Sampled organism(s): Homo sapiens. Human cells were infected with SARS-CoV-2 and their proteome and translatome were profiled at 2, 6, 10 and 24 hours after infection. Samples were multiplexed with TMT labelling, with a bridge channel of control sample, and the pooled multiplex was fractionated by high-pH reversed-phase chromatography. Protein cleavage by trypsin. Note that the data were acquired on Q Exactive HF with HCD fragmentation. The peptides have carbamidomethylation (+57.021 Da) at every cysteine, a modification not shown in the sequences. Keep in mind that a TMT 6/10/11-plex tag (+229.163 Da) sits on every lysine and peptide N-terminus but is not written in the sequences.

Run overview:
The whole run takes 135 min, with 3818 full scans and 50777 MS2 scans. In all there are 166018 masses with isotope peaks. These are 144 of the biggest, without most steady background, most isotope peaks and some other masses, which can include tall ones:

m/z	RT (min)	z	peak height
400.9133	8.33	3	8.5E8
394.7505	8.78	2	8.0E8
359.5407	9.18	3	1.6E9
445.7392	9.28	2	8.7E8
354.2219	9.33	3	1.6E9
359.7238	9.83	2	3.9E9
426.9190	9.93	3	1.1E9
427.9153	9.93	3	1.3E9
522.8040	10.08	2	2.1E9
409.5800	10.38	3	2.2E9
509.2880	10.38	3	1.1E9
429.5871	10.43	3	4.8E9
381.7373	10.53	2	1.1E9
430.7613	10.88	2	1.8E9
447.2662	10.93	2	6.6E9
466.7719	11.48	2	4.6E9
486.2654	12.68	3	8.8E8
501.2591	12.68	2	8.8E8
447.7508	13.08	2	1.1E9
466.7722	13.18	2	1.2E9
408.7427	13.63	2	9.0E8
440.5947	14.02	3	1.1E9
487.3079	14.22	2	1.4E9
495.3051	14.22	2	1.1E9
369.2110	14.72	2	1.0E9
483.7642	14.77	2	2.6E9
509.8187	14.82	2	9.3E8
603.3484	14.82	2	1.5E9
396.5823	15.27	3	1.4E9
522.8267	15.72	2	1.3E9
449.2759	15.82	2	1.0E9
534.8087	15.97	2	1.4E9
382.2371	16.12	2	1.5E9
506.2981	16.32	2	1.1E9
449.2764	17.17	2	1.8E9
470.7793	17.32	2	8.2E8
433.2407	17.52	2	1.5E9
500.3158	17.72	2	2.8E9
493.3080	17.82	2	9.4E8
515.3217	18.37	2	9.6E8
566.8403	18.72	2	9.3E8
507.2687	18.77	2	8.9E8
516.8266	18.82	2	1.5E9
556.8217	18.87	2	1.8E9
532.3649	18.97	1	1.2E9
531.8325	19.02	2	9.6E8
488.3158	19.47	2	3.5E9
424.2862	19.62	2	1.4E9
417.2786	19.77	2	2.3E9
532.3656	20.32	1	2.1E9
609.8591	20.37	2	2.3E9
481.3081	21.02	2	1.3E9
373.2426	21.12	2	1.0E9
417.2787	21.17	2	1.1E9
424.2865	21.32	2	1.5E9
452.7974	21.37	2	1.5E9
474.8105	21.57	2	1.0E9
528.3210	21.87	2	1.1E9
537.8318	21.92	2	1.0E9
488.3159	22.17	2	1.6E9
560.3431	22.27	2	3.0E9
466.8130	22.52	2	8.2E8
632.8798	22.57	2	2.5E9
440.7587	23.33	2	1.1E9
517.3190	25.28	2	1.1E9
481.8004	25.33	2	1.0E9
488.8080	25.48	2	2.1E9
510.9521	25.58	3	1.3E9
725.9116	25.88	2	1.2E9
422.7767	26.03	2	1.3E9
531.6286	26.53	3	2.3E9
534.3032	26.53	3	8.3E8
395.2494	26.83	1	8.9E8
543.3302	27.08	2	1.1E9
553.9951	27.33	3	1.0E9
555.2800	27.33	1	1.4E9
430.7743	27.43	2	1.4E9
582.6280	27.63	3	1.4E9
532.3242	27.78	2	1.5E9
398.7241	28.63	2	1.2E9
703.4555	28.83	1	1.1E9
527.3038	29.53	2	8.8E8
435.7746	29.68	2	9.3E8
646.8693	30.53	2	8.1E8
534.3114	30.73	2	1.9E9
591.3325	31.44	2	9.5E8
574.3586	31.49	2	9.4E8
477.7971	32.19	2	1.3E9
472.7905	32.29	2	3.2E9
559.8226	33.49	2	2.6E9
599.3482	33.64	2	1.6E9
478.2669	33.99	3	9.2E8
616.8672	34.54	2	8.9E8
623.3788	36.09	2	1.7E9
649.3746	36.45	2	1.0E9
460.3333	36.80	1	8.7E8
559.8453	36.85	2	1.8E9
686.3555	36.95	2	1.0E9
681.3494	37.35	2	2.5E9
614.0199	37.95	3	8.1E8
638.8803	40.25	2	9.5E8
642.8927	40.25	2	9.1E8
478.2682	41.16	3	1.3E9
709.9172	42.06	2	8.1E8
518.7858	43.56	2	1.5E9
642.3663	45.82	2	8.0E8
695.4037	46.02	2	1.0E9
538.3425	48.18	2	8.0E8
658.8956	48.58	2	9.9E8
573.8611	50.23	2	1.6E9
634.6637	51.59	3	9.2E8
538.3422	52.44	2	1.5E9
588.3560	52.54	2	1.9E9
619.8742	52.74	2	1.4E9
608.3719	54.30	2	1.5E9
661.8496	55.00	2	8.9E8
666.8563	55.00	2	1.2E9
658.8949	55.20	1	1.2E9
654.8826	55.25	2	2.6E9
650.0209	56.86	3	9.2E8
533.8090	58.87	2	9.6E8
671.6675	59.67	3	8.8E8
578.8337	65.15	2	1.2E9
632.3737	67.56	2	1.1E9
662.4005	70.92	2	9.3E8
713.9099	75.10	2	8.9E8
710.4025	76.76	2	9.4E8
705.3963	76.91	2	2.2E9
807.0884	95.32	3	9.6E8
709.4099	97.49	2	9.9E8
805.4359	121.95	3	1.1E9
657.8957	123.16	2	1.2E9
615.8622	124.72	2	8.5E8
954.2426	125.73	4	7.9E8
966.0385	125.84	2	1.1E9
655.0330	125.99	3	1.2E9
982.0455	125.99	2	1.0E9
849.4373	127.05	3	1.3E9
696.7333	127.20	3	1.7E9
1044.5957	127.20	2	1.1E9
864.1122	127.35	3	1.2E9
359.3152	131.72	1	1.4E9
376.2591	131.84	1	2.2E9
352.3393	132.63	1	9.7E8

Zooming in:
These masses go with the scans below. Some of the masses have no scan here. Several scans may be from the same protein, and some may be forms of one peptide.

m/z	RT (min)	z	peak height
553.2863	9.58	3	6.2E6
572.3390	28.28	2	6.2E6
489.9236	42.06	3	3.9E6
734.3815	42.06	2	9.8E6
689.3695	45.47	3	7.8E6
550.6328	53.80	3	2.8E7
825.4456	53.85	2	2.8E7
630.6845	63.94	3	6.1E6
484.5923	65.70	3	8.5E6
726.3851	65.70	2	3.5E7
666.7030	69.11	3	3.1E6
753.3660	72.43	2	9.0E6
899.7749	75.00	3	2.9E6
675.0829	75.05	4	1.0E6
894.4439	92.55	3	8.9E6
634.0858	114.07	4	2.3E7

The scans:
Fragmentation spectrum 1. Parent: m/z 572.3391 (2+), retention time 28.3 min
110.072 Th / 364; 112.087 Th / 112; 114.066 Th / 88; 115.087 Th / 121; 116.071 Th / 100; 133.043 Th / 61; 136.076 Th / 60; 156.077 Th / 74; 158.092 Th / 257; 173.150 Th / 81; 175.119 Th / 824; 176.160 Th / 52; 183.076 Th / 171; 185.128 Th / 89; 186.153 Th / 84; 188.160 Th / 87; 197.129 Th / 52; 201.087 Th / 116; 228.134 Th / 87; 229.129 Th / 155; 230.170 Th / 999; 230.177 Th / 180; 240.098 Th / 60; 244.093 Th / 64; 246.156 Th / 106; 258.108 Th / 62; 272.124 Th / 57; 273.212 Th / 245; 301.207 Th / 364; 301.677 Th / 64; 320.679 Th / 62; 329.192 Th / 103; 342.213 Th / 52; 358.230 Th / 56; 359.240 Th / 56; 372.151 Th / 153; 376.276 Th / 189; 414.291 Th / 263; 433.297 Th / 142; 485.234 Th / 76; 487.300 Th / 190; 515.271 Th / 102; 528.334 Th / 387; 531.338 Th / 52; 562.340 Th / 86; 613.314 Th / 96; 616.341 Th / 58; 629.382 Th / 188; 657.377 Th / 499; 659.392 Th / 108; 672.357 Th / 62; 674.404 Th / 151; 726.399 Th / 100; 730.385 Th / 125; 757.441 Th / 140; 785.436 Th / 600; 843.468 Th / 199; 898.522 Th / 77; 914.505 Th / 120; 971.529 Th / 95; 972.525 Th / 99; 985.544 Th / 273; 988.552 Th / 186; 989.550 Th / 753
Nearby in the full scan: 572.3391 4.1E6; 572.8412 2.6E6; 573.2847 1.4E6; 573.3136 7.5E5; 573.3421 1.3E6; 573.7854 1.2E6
Peptide candidates:
1. ALNEQIAR (0.99)
Interpreted peaks: whole tag 230.17 | y(1) 175.12 | b(5) 785.44 | b(4) 657.38 | b(3) 528.33 | b(1) 301.21 | b(2) 414.29 | y(1)-NH3 158.09 | a(1) 273.21 | y(7) 843.47 | y(4) 487.30 | a(4) 629.38 | y(2)-NH3 229.13 | int NEQ 372.15 | a(5) 757.44 | y(6) 730.39 | immonium R-NH3 112.09 | y(2) 246.16 | int IA 185.13 | int LN 228.13 | b(6) 898.52 | int LNEQ 485.23 | int NE 244.09 | int EQ 258.11 | int EQ-H2O 240.10 | y(5) 616.34 | y(3) 359.24 | y(3)-NH3 342.21

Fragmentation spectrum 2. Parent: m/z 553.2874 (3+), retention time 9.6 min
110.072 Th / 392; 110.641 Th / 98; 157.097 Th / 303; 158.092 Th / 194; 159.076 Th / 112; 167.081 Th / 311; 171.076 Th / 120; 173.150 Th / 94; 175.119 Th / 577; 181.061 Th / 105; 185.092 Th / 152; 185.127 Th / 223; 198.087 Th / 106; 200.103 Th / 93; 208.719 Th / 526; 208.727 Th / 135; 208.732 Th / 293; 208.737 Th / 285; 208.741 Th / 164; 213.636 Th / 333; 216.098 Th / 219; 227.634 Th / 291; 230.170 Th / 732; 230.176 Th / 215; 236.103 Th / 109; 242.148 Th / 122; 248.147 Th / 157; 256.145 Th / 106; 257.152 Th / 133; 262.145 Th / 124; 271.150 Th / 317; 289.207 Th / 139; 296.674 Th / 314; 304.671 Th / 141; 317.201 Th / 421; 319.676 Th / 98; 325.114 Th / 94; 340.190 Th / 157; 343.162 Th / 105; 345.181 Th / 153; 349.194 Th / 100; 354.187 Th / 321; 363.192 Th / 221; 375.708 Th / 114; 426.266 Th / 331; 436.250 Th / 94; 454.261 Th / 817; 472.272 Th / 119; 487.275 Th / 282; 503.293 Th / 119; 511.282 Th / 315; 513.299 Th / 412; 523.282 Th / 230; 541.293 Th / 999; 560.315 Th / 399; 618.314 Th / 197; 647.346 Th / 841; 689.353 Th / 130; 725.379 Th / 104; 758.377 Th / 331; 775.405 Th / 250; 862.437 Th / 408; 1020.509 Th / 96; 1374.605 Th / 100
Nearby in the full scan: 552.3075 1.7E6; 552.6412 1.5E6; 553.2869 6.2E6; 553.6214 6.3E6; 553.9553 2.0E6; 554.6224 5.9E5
Peptide candidates:
1. SHSPSASQSGSQLR (0.99)
Interpreted peaks: b(3) 541.29 | y(6) 647.35 | b(2) 454.26 | whole tag 230.17 | y(1) 175.12 | b(1) 317.20 | a(3) 513.30 | y(8) 862.44 | y(5) 560.32 | immonium H 110.07 | a(2) 426.27 | y(7)-NH3 758.38 | b(5)-H2O^2 354.19 | b(3)^2 271.15 | int SP-H2O 167.08 | int SP-CO 157.10 | b(2)^2 227.63 | y(7) 775.41 | b(3)-H2O 523.28 | b(5)^2 363.19 | int SQ 216.10 | y(1)-NH3 158.09 | int SP 185.09 | a(1) 289.21 | b(3)-H2O^2 262.15 | int QL 242.15 | y(4) 503.29 | int SA 159.08 | int SQ-H2O 198.09 | int SPSA 343.16 | b(5) 725.38 | b(4)^2 319.68 | y(10) 1020.51 | b(2)-H2O 436.25

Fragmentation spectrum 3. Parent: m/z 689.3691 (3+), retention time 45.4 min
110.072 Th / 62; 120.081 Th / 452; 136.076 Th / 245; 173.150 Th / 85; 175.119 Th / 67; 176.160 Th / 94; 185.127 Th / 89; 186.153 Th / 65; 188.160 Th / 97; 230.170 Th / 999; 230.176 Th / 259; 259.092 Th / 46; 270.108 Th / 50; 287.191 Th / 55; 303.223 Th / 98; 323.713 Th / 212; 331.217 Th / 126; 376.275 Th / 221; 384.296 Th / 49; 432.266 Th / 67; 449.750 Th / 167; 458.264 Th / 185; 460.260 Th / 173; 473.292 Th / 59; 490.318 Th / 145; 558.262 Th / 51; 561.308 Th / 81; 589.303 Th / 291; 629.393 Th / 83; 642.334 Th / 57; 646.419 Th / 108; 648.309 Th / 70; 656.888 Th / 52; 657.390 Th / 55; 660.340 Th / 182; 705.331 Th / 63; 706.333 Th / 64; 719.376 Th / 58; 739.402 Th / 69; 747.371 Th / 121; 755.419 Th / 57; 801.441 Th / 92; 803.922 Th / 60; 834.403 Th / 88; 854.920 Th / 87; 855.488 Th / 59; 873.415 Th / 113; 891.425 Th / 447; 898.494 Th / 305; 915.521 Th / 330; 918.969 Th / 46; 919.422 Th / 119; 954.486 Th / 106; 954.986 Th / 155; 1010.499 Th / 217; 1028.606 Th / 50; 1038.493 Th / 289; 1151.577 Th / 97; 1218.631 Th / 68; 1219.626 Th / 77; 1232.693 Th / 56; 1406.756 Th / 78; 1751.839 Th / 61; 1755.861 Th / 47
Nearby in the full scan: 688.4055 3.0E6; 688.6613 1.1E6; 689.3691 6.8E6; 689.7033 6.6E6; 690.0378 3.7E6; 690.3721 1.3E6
Peptide candidates:
1. TEEASSGFLPGDRNK (0.99)
Interpreted peaks: whole tag 230.17 | immonium F 120.08 | b(7) 891.43 | y(6) 915.52 | y(6)-NH3 898.49 | b(3) 589.30 | b(8) 1038.49 | y(1) 376.28 | a(8) 1010.50 | y(3)^2 323.71 | y(6)^2 458.26 | b(4) 660.34 | b(2) 460.26 | y(6)-NH3^2 449.75 | y(2) 490.32 | b(1) 331.22 | b(5) 747.37 | b(7)-H2O 873.42 | y(3) 646.42 | a(1) 303.22 | b(9) 1151.58 | y(5)-NH3 801.44 | b(6) 834.40 | y(3)-NH3 629.39 | a(3) 561.31 | y(11) 1406.76 | y(12)^2 739.40 | a(2) 432.27 | y(13)^2 803.92 | y(2)-NH3 473.29 | a(5) 719.38 | b(4)-H2O 642.33 | y(9) 1232.69 | int PGD 270.11 | y(7) 1028.61 | int EE 259.09

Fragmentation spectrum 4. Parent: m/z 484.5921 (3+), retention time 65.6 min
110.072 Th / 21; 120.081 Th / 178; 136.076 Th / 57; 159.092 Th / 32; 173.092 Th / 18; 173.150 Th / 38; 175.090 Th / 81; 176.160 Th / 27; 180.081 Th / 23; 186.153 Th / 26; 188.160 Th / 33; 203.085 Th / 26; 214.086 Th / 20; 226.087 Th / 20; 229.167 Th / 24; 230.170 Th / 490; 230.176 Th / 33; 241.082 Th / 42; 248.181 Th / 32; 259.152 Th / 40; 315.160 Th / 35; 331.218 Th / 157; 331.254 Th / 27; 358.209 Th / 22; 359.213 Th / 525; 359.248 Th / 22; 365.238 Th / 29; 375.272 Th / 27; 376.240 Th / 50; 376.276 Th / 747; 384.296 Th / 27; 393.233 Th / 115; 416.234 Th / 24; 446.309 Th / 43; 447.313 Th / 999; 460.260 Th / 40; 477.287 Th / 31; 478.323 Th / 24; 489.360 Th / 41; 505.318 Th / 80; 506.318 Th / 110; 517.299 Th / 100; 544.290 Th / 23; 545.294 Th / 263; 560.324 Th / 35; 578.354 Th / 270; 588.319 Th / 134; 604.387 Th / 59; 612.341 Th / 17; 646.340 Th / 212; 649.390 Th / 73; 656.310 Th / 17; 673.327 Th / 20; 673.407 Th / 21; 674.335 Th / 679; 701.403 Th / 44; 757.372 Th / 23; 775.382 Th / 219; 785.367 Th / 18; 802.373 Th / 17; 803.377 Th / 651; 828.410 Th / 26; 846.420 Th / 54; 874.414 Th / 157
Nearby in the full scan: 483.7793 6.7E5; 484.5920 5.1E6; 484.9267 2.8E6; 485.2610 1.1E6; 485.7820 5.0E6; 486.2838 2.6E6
Peptide candidates:
1. EWEEAMAK (0.99)
Interpreted peaks: y(2) 447.31 | y(1) 376.28 | b(3) 674.34 | b(4) 803.38 | b(1) 359.21 | whole tag 230.17 | y(3) 578.35 | b(2) 545.29 | a(4) 775.38 | a(3) 646.34 | a(1) 331.22 | b(5) 874.41 | a(2) 517.30 | int AM-CO 175.09 | y(4) 649.39 | a(5) 846.42 | immonium W 159.09 | int AM 203.09 | y(1)-NH3 359.25 | b(4)-H2O 785.37

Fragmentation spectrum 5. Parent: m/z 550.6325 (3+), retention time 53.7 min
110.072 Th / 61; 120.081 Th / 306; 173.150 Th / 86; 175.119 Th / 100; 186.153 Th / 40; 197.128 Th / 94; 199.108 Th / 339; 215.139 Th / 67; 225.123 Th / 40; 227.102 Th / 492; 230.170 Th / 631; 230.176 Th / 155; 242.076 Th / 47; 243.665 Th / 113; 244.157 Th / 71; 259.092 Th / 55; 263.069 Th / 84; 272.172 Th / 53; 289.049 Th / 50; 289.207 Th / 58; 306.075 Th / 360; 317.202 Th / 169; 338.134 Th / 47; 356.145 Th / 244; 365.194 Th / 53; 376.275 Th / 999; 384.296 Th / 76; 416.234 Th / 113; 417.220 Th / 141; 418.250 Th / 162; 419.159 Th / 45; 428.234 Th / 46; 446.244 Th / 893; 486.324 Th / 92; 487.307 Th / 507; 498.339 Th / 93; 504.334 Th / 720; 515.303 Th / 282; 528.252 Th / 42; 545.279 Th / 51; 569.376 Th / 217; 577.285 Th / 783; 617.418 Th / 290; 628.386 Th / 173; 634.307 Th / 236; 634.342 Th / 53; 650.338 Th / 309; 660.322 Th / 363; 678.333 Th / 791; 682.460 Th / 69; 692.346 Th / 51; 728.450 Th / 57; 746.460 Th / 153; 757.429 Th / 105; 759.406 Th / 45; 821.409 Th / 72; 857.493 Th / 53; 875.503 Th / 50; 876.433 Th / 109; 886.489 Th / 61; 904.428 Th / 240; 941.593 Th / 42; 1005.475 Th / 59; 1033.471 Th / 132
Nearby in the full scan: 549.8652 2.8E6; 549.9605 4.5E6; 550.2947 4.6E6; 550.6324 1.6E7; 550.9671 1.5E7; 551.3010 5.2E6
Peptide candidates:
1. SEMTPEELQK (0.99)
Interpreted peaks: y(1) 376.28 | b(2) 446.24 | b(4) 678.33 | b(3) 577.29 | y(2) 504.33 | whole tag 230.17 | y(2)-NH3 487.31 | int PE 227.10 | b(4)-H2O 660.32 | int TP 199.11 | a(4) 650.34 | y(3) 617.42 | int PEE 356.15 | b(6) 904.43 | b(1) 317.20 | a(2) 418.25 | y(4) 746.46 | b(7) 1033.47 | a(6) 876.43 | y(2)-H2O 486.32 | y(2)-NH3^2 244.16 | a(7) 1005.48 | a(1) 289.21 | y(4)-H2O 728.45 | int EE 259.09 | y(5)-H2O 857.49 | y(5) 875.50 | int PEE-H2O 338.13 | b(2)-H2O 428.23

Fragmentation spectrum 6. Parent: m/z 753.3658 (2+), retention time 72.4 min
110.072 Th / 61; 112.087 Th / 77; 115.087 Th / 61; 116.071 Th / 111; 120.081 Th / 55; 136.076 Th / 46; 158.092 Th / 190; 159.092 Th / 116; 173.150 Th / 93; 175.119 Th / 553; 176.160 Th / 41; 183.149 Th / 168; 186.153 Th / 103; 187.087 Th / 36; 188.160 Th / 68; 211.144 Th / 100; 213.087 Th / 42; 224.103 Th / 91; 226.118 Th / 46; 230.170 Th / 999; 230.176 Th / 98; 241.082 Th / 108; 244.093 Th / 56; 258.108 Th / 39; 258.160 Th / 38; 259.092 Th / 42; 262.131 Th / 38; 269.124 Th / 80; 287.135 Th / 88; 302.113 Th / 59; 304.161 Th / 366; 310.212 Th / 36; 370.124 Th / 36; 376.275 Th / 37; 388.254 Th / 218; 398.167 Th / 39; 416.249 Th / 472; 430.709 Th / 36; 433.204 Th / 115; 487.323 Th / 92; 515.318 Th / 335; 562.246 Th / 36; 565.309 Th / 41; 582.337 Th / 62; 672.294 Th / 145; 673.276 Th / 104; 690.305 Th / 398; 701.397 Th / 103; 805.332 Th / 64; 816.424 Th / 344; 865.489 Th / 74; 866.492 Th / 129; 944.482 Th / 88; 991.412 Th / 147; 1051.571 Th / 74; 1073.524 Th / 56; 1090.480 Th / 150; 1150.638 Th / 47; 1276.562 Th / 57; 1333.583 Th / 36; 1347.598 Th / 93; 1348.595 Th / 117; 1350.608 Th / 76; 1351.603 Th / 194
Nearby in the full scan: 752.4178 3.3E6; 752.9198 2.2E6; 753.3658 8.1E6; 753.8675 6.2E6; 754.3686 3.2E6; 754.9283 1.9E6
Peptide candidates:
1. WVWDQEEER (0.99)
Interpreted peaks: whole tag 230.17 | y(1) 175.12 | b(1) 416.25 | y(5) 690.31 | y(2) 304.16 | b(4) 816.42 | b(2) 515.32 | a(1) 388.25 | y(1)-NH3 158.09 | y(8) 1090.48 | y(7) 991.41 | y(5)-H2O 672.29 | immonium W 159.09 | y(3) 433.20 | int EE-H2O 241.08 | y(5)-NH3 673.28 | b(3) 701.40 | a(2) 487.32 | b(5) 944.48 | y(2)-NH3 287.14 | immonium R-NH3 112.09 | y(6) 805.33 | int WD 302.11 | b(6) 1073.52 | int DQ 244.09 | int EE 259.09 | int QE 258.11 | y(4) 562.25

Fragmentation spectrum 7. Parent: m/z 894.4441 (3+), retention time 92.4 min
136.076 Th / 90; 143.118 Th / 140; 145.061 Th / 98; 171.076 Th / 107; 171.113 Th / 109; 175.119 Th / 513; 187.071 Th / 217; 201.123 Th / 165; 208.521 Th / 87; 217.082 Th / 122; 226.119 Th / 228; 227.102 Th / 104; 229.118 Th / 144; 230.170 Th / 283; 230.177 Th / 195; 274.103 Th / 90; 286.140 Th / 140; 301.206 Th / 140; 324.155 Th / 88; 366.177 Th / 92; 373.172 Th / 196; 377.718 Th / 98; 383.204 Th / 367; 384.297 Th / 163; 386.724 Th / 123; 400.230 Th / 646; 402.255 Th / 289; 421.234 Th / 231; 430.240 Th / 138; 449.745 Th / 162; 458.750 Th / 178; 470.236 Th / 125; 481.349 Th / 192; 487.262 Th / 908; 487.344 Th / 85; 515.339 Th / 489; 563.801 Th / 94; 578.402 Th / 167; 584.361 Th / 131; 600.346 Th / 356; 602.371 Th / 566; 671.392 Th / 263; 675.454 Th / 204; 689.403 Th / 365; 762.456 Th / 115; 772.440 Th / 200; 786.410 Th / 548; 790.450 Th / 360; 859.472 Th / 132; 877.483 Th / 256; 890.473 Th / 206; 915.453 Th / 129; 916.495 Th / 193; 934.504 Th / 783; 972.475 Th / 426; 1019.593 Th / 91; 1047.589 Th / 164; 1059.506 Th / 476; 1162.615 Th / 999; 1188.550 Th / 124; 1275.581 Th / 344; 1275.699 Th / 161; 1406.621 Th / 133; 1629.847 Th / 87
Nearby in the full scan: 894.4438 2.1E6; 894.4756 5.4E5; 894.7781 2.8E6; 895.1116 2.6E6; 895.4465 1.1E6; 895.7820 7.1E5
Peptide candidates:
1. ATLSSTSGLDLMSESGEGEISPQR (0.99)
Interpreted peaks: b(10) 1162.62 | y(4) 487.26 | b(8) 934.50 | y(3) 400.23 | b(4) 602.37 | y(7) 786.41 | y(1) 175.12 | b(3) 515.34 | y(10) 1059.51 | y(9) 972.48 | y(3)-NH3 383.20 | b(5) 689.40 | b(6) 790.45 | y(5) 600.35 | y(12) 1275.58 | b(2) 402.26 | whole tag 230.17 | b(5)-H2O 671.39 | b(7) 877.48 | int PQ 226.12 | int GE 187.07 | b(6)-H2O 772.44 | int SGLD 373.17 | b(8)-H2O 916.50 | int LS 201.12 | b(9) 1047.59 | b(11) 1275.70 | int LD 229.12 | int GLD 286.14 | b(1) 301.21 | int GL-CO 143.12 | y(13) 1406.62 | b(7)-H2O 859.47 | b(4)-H2O 584.36 | y(8) 915.45 | y(4)-NH3 470.24 | y(11) 1188.55 | int SE 217.08 | a(6) 762.46 | int GL 171.11 | int SG 145.06 | a(9) 1019.59 | int ESG 274.10 | a(3) 487.34

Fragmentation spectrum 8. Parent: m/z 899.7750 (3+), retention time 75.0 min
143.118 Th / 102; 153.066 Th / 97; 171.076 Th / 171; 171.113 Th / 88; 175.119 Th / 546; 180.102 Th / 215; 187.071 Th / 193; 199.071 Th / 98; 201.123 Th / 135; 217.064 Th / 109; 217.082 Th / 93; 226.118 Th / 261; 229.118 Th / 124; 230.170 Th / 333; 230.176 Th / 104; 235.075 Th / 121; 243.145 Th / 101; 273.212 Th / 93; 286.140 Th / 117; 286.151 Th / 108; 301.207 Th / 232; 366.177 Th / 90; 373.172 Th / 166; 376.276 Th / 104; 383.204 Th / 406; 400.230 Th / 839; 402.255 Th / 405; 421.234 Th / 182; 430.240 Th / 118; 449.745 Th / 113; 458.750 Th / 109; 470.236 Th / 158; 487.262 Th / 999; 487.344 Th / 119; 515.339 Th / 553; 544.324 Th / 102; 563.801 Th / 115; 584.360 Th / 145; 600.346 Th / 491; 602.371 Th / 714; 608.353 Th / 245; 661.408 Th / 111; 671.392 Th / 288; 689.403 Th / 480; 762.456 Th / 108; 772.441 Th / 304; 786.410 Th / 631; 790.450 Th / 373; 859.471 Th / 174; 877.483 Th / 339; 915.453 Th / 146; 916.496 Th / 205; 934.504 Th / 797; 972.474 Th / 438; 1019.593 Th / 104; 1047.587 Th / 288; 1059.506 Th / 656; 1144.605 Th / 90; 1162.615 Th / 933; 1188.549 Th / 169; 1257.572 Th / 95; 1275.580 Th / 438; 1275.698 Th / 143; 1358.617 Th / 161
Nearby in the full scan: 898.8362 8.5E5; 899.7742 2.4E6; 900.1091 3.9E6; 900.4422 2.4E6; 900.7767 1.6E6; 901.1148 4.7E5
Compared with scan 7, this peptide measures about 15.99 Da heavier. Shared peaks include scan 7's y(4), y(5), y(7), y(8), y(9), y(10), y(11) and y(12).
Peptide candidates:
1. ATLSSTSGLDLM(+15.99)SESGEGEISPQR (0.99)
Interpreted peaks: y(4) 487.26 | b(10) 1162.62 | y(3) 400.23 | b(8) 934.50 | b(4) 602.37 | y(10) 1059.51 | y(7) 786.41 | b(3) 515.34 | y(1) 175.12 | y(5) 600.35 | b(5) 689.40 | y(9) 972.47 | y(12) 1275.58 | y(3)-NH3 383.20 | b(2) 402.26 | b(6) 790.45 | b(7) 877.48 | whole tag 230.17 | b(6)-H2O 772.44 | b(5)-H2O 671.39 | b(9) 1047.59 | int PQ 226.12 | b(1) 301.21 | b(8)-H2O 916.50 | int GE 187.07 | b(7)-H2O 859.47 | y(11) 1188.55 | int SGLD 373.17 | y(13)-CH4SO 1358.62 | y(4)-NH3 470.24 | y(8) 915.45 | b(4)-H2O 584.36 | b(11) 1275.70 | int LS 201.12 | int LD 229.12 | int M(+15.99)S 235.08 | a(3) 487.34 | int GLD 286.14 | a(5) 661.41 | int M(+15.99)S-H2O 217.06 | y(2)-NH3 286.15 | a(6) 762.46 | a(9) 1019.59 | int GL-CO 143.12 | int SE-H2O 199.07 | y(12)-H2O 1257.57 | a(1) 273.21 | int SE 217.08 | b(10)-H2O 1144.61 | int GL 171.11

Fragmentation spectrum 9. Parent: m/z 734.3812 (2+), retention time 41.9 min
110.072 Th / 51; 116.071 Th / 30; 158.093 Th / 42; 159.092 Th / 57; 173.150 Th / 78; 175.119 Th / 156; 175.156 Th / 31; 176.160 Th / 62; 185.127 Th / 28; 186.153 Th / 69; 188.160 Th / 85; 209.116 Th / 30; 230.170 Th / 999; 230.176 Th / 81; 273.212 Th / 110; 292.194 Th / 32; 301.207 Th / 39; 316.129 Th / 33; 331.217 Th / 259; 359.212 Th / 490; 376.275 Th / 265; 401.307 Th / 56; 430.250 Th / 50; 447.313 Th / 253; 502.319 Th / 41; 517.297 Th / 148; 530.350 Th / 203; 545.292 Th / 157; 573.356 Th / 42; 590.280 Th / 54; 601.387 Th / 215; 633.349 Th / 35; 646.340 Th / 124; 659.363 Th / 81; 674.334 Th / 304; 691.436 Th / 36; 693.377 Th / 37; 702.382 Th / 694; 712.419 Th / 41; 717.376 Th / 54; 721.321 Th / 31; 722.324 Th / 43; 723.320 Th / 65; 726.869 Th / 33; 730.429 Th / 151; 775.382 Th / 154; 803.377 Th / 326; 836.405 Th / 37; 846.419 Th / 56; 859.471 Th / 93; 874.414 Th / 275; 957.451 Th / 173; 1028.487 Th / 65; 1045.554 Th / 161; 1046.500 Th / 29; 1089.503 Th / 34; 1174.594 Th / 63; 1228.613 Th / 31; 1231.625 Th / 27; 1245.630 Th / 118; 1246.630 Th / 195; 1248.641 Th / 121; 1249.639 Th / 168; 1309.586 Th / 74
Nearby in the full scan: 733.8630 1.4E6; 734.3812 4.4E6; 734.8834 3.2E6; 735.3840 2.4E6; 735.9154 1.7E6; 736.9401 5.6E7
Relative to scan 4, the neutral mass is about 15.99 Da heavier. Shared peaks include scan 4's b(1), b(2), b(3), b(4), b(5), y(1) and y(2).
Peptide candidates:
1. EWEEAM(+15.99)AK (0.99)
Interpreted peaks: whole tag 230.17 | parent-CH4SO^2 702.38 | b(1) 359.21 | b(4) 803.38 | b(3) 674.33 | b(5) 874.41 | y(1) 376.28 | a(1) 331.22 | y(2) 447.31 | y(4)-CH4SO 601.39 | y(3)-CH4SO 530.35 | b(6)-CH4SO 957.45 | y(7)-CH4SO 1045.55 | b(2) 545.29 | a(4) 775.38 | y(5)-CH4SO 730.43 | a(2) 517.30 | a(3) 646.34 | y(6)-CH4SO 859.47 | b(7)-CH4SO 1028.49 | immonium W 159.09 | a(5) 846.42

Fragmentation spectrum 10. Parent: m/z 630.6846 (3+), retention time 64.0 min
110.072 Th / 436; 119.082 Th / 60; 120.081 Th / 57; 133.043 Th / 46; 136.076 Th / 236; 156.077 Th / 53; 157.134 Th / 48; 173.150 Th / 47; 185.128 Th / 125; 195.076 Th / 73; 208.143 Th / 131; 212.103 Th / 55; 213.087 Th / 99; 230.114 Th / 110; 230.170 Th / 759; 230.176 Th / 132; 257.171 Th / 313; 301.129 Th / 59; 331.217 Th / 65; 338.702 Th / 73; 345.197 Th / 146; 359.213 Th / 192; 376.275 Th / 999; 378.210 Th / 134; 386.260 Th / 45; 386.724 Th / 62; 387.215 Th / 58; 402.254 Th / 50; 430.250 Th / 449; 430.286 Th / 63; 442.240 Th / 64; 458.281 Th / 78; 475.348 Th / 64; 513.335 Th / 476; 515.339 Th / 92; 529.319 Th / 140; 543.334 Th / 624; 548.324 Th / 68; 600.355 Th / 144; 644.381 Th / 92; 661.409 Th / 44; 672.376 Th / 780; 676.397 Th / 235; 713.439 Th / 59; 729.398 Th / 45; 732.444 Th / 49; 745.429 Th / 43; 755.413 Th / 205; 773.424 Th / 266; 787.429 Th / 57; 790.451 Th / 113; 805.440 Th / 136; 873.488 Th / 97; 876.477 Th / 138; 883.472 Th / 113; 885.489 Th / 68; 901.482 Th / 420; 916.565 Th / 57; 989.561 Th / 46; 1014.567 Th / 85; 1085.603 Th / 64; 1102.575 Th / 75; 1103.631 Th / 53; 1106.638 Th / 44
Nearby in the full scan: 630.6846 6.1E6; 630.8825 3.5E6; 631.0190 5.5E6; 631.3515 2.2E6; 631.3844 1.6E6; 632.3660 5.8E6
Peptide candidates:
1. EAIETQLAEYHK (0.99)
Interpreted peaks: y(1) 376.28 | b(4) 672.38 | whole tag 230.17 | b(3) 543.33 | y(2) 513.34 | b(2) 430.25 | immonium H 110.07 | b(6) 901.48 | y(2)^2 257.17 | b(5) 773.42 | immonium Y 136.08 | y(3) 676.40 | b(5)-H2O 755.41 | b(1) 359.21 | y(5) 876.48 | y(4) 805.44 | int AI 185.13 | b(6)-H2O 883.47 | int TQ 230.11 | a(6) 873.49 | a(3) 515.34 | a(4) 644.38 | b(7) 1014.57 | y(3)^2 338.70 | a(1) 331.22 | b(8) 1085.60 | int YH 301.13 | y(4)-H2O 787.43 | int TQ-H2O 212.10 | a(2) 402.25 | int AI-CO 157.13 | y(6) 989.56 | a(5) 745.43
Apparently also in the isolation window: DLAALGDK (2+, m/z 630.88): b(2) 458.28 | b(3) 529.32 | y(3) 548.32 | b(4) 600.36 | y(4) 661.41 | b(5) 713.44 | y(5) 732.44 | b(7) 885.49 | y(7) 916.57

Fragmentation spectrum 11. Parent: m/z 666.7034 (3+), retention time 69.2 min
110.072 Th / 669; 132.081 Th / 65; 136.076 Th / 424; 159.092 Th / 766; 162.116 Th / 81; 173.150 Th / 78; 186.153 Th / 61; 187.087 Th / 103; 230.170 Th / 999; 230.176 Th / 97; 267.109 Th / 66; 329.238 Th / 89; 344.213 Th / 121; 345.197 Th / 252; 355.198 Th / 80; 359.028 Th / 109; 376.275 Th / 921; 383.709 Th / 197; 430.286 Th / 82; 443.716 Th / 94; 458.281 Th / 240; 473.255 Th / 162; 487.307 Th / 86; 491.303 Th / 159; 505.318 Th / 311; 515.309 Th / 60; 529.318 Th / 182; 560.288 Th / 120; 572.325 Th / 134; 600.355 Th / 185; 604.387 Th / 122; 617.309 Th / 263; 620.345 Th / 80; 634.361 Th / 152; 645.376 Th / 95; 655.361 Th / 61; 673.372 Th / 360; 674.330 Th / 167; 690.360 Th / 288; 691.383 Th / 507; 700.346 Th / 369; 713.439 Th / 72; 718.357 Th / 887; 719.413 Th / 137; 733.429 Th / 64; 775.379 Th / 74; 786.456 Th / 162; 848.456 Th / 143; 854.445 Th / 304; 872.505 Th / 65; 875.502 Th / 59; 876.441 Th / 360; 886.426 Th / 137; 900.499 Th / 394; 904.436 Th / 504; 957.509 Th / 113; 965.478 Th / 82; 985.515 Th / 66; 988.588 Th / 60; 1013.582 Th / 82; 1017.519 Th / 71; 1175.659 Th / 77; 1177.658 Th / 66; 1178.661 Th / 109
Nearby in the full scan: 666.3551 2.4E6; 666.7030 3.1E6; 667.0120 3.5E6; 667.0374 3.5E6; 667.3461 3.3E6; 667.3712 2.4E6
Peptide candidates:
1. VENTLNIHEDLDK (0.99)
Interpreted peaks: whole tag 230.17 | y(1) 376.28 | immonium H 110.07 | b(6) 900.50 | b(4) 673.37 | b(2) 458.28 | b(5) 786.46 | y(2) 491.30 | y(5) 848.46 | y(4) 719.41 | b(3) 572.33 | y(3) 604.39 | a(4) 645.38 | b(1) 329.24 | a(2) 430.29 | b(7) 1013.58 | y(6) 985.52 | a(6) 872.51 | b(4)-H2O 655.36
Apparently also in the isolation window: NESGTWIQYGEEK (3+, m/z 667.01): b(2) 473.26 | y(2) 505.32 | b(3) 560.29 | b(4) 617.31 | y(3) 634.36 | y(4) 691.38 | b(5) 718.36 | y(5) 854.45 | b(6) 904.44 | b(7) 1017.52

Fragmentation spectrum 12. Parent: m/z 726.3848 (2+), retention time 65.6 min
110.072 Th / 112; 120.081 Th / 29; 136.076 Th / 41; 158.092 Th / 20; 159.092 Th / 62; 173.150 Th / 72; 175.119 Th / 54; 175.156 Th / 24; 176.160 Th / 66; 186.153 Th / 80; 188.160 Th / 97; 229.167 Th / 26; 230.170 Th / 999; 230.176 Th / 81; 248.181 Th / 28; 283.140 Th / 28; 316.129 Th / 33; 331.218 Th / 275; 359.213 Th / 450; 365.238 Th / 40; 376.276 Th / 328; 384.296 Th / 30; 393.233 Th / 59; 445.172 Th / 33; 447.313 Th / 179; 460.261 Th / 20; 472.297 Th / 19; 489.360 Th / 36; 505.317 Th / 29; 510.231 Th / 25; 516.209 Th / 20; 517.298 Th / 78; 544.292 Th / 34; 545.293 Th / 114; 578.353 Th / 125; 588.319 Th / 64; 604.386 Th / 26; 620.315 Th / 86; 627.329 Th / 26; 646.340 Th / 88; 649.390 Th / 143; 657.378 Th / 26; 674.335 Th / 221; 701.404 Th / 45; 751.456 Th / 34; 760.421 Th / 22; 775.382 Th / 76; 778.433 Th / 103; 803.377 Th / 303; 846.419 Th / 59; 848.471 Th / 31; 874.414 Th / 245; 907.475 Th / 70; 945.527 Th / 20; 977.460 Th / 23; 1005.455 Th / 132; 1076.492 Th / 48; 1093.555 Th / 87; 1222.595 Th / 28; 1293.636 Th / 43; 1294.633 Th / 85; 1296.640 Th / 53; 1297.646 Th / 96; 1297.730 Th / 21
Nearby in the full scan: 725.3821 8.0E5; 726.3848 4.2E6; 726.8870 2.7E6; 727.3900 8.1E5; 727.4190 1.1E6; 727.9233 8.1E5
The same neutral mass as scan 4, at another charge and at about the same time. The peaks in common include scan 4's b(2), b(3), b(4), b(5), y(1), y(2), y(3) and y(4).
Peptide candidates:
1. EWEEAMAK (0.99)
Interpreted peaks: whole tag 230.17 | b(1) 359.21 | y(1) 376.28 | b(4) 803.38 | a(1) 331.22 | b(5) 874.41 | b(3) 674.34 | y(2) 447.31 | y(4) 649.39 | b(6) 1005.46 | y(3) 578.35 | b(2) 545.29 | y(5) 778.43 | a(3) 646.34 | y(7) 1093.56 | a(2) 517.30 | a(4) 775.38 | y(6) 907.48 | immonium W 159.09 | a(5) 846.42 | b(7) 1076.49 | int WE 316.13 | int WEE 445.17 | a(6) 977.46 | y(5)-H2O 760.42 | int WEEA 516.21

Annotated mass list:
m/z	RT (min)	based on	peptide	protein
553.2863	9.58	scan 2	SHSPSASQSGSQLR	LMO7
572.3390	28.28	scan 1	ALNEQIAR	NDC80
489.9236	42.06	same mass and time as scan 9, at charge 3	EWEEAM(+15.99)AK	LMO7
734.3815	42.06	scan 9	EWEEAM(+15.99)AK	LMO7
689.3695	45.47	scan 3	TEEASSGFLPGDRNK	LMO7
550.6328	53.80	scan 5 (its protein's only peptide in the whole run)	SEMTPEELQK	SNRPD2 (rests on one peptide)
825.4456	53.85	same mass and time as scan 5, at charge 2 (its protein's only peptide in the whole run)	SEMTPEELQK	SNRPD2 (rests on one peptide)
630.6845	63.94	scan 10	EAIETQLAEYHK	NDC80
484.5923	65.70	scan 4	EWEEAMAK	LMO7
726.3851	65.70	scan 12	EWEEAMAK	LMO7
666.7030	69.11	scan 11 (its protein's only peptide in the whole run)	VENTLNIHEDLDK	NCOA7 (rests on one peptide)
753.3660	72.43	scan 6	WVWDQEEER	LMO7
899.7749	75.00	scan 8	ATLSSTSGLDLM(+15.99)SESGEGEISPQR	LMO7
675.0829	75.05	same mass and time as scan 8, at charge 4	ATLSSTSGLDLM(+15.99)SESGEGEISPQR	LMO7
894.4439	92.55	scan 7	ATLSSTSGLDLMSESGEGEISPQR	LMO7
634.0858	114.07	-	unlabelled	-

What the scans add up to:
- Scans 1 and 10: 2 peptides of Kinetochore protein NDC80 homolog (NDC80, O14777). These scans cover residues 274-281 and 406-417 of its 642 residues.
- Scans 2, 3, 4, 6, 7, 8, 9 and 12: 5 peptides of LIM domain only protein 7 (LMO7, Q8WWI1). These scans cover residues 1006-1029, 1103-1110, 1223-1231, 1406-1420 and 1591-1604 of its 1683 residues.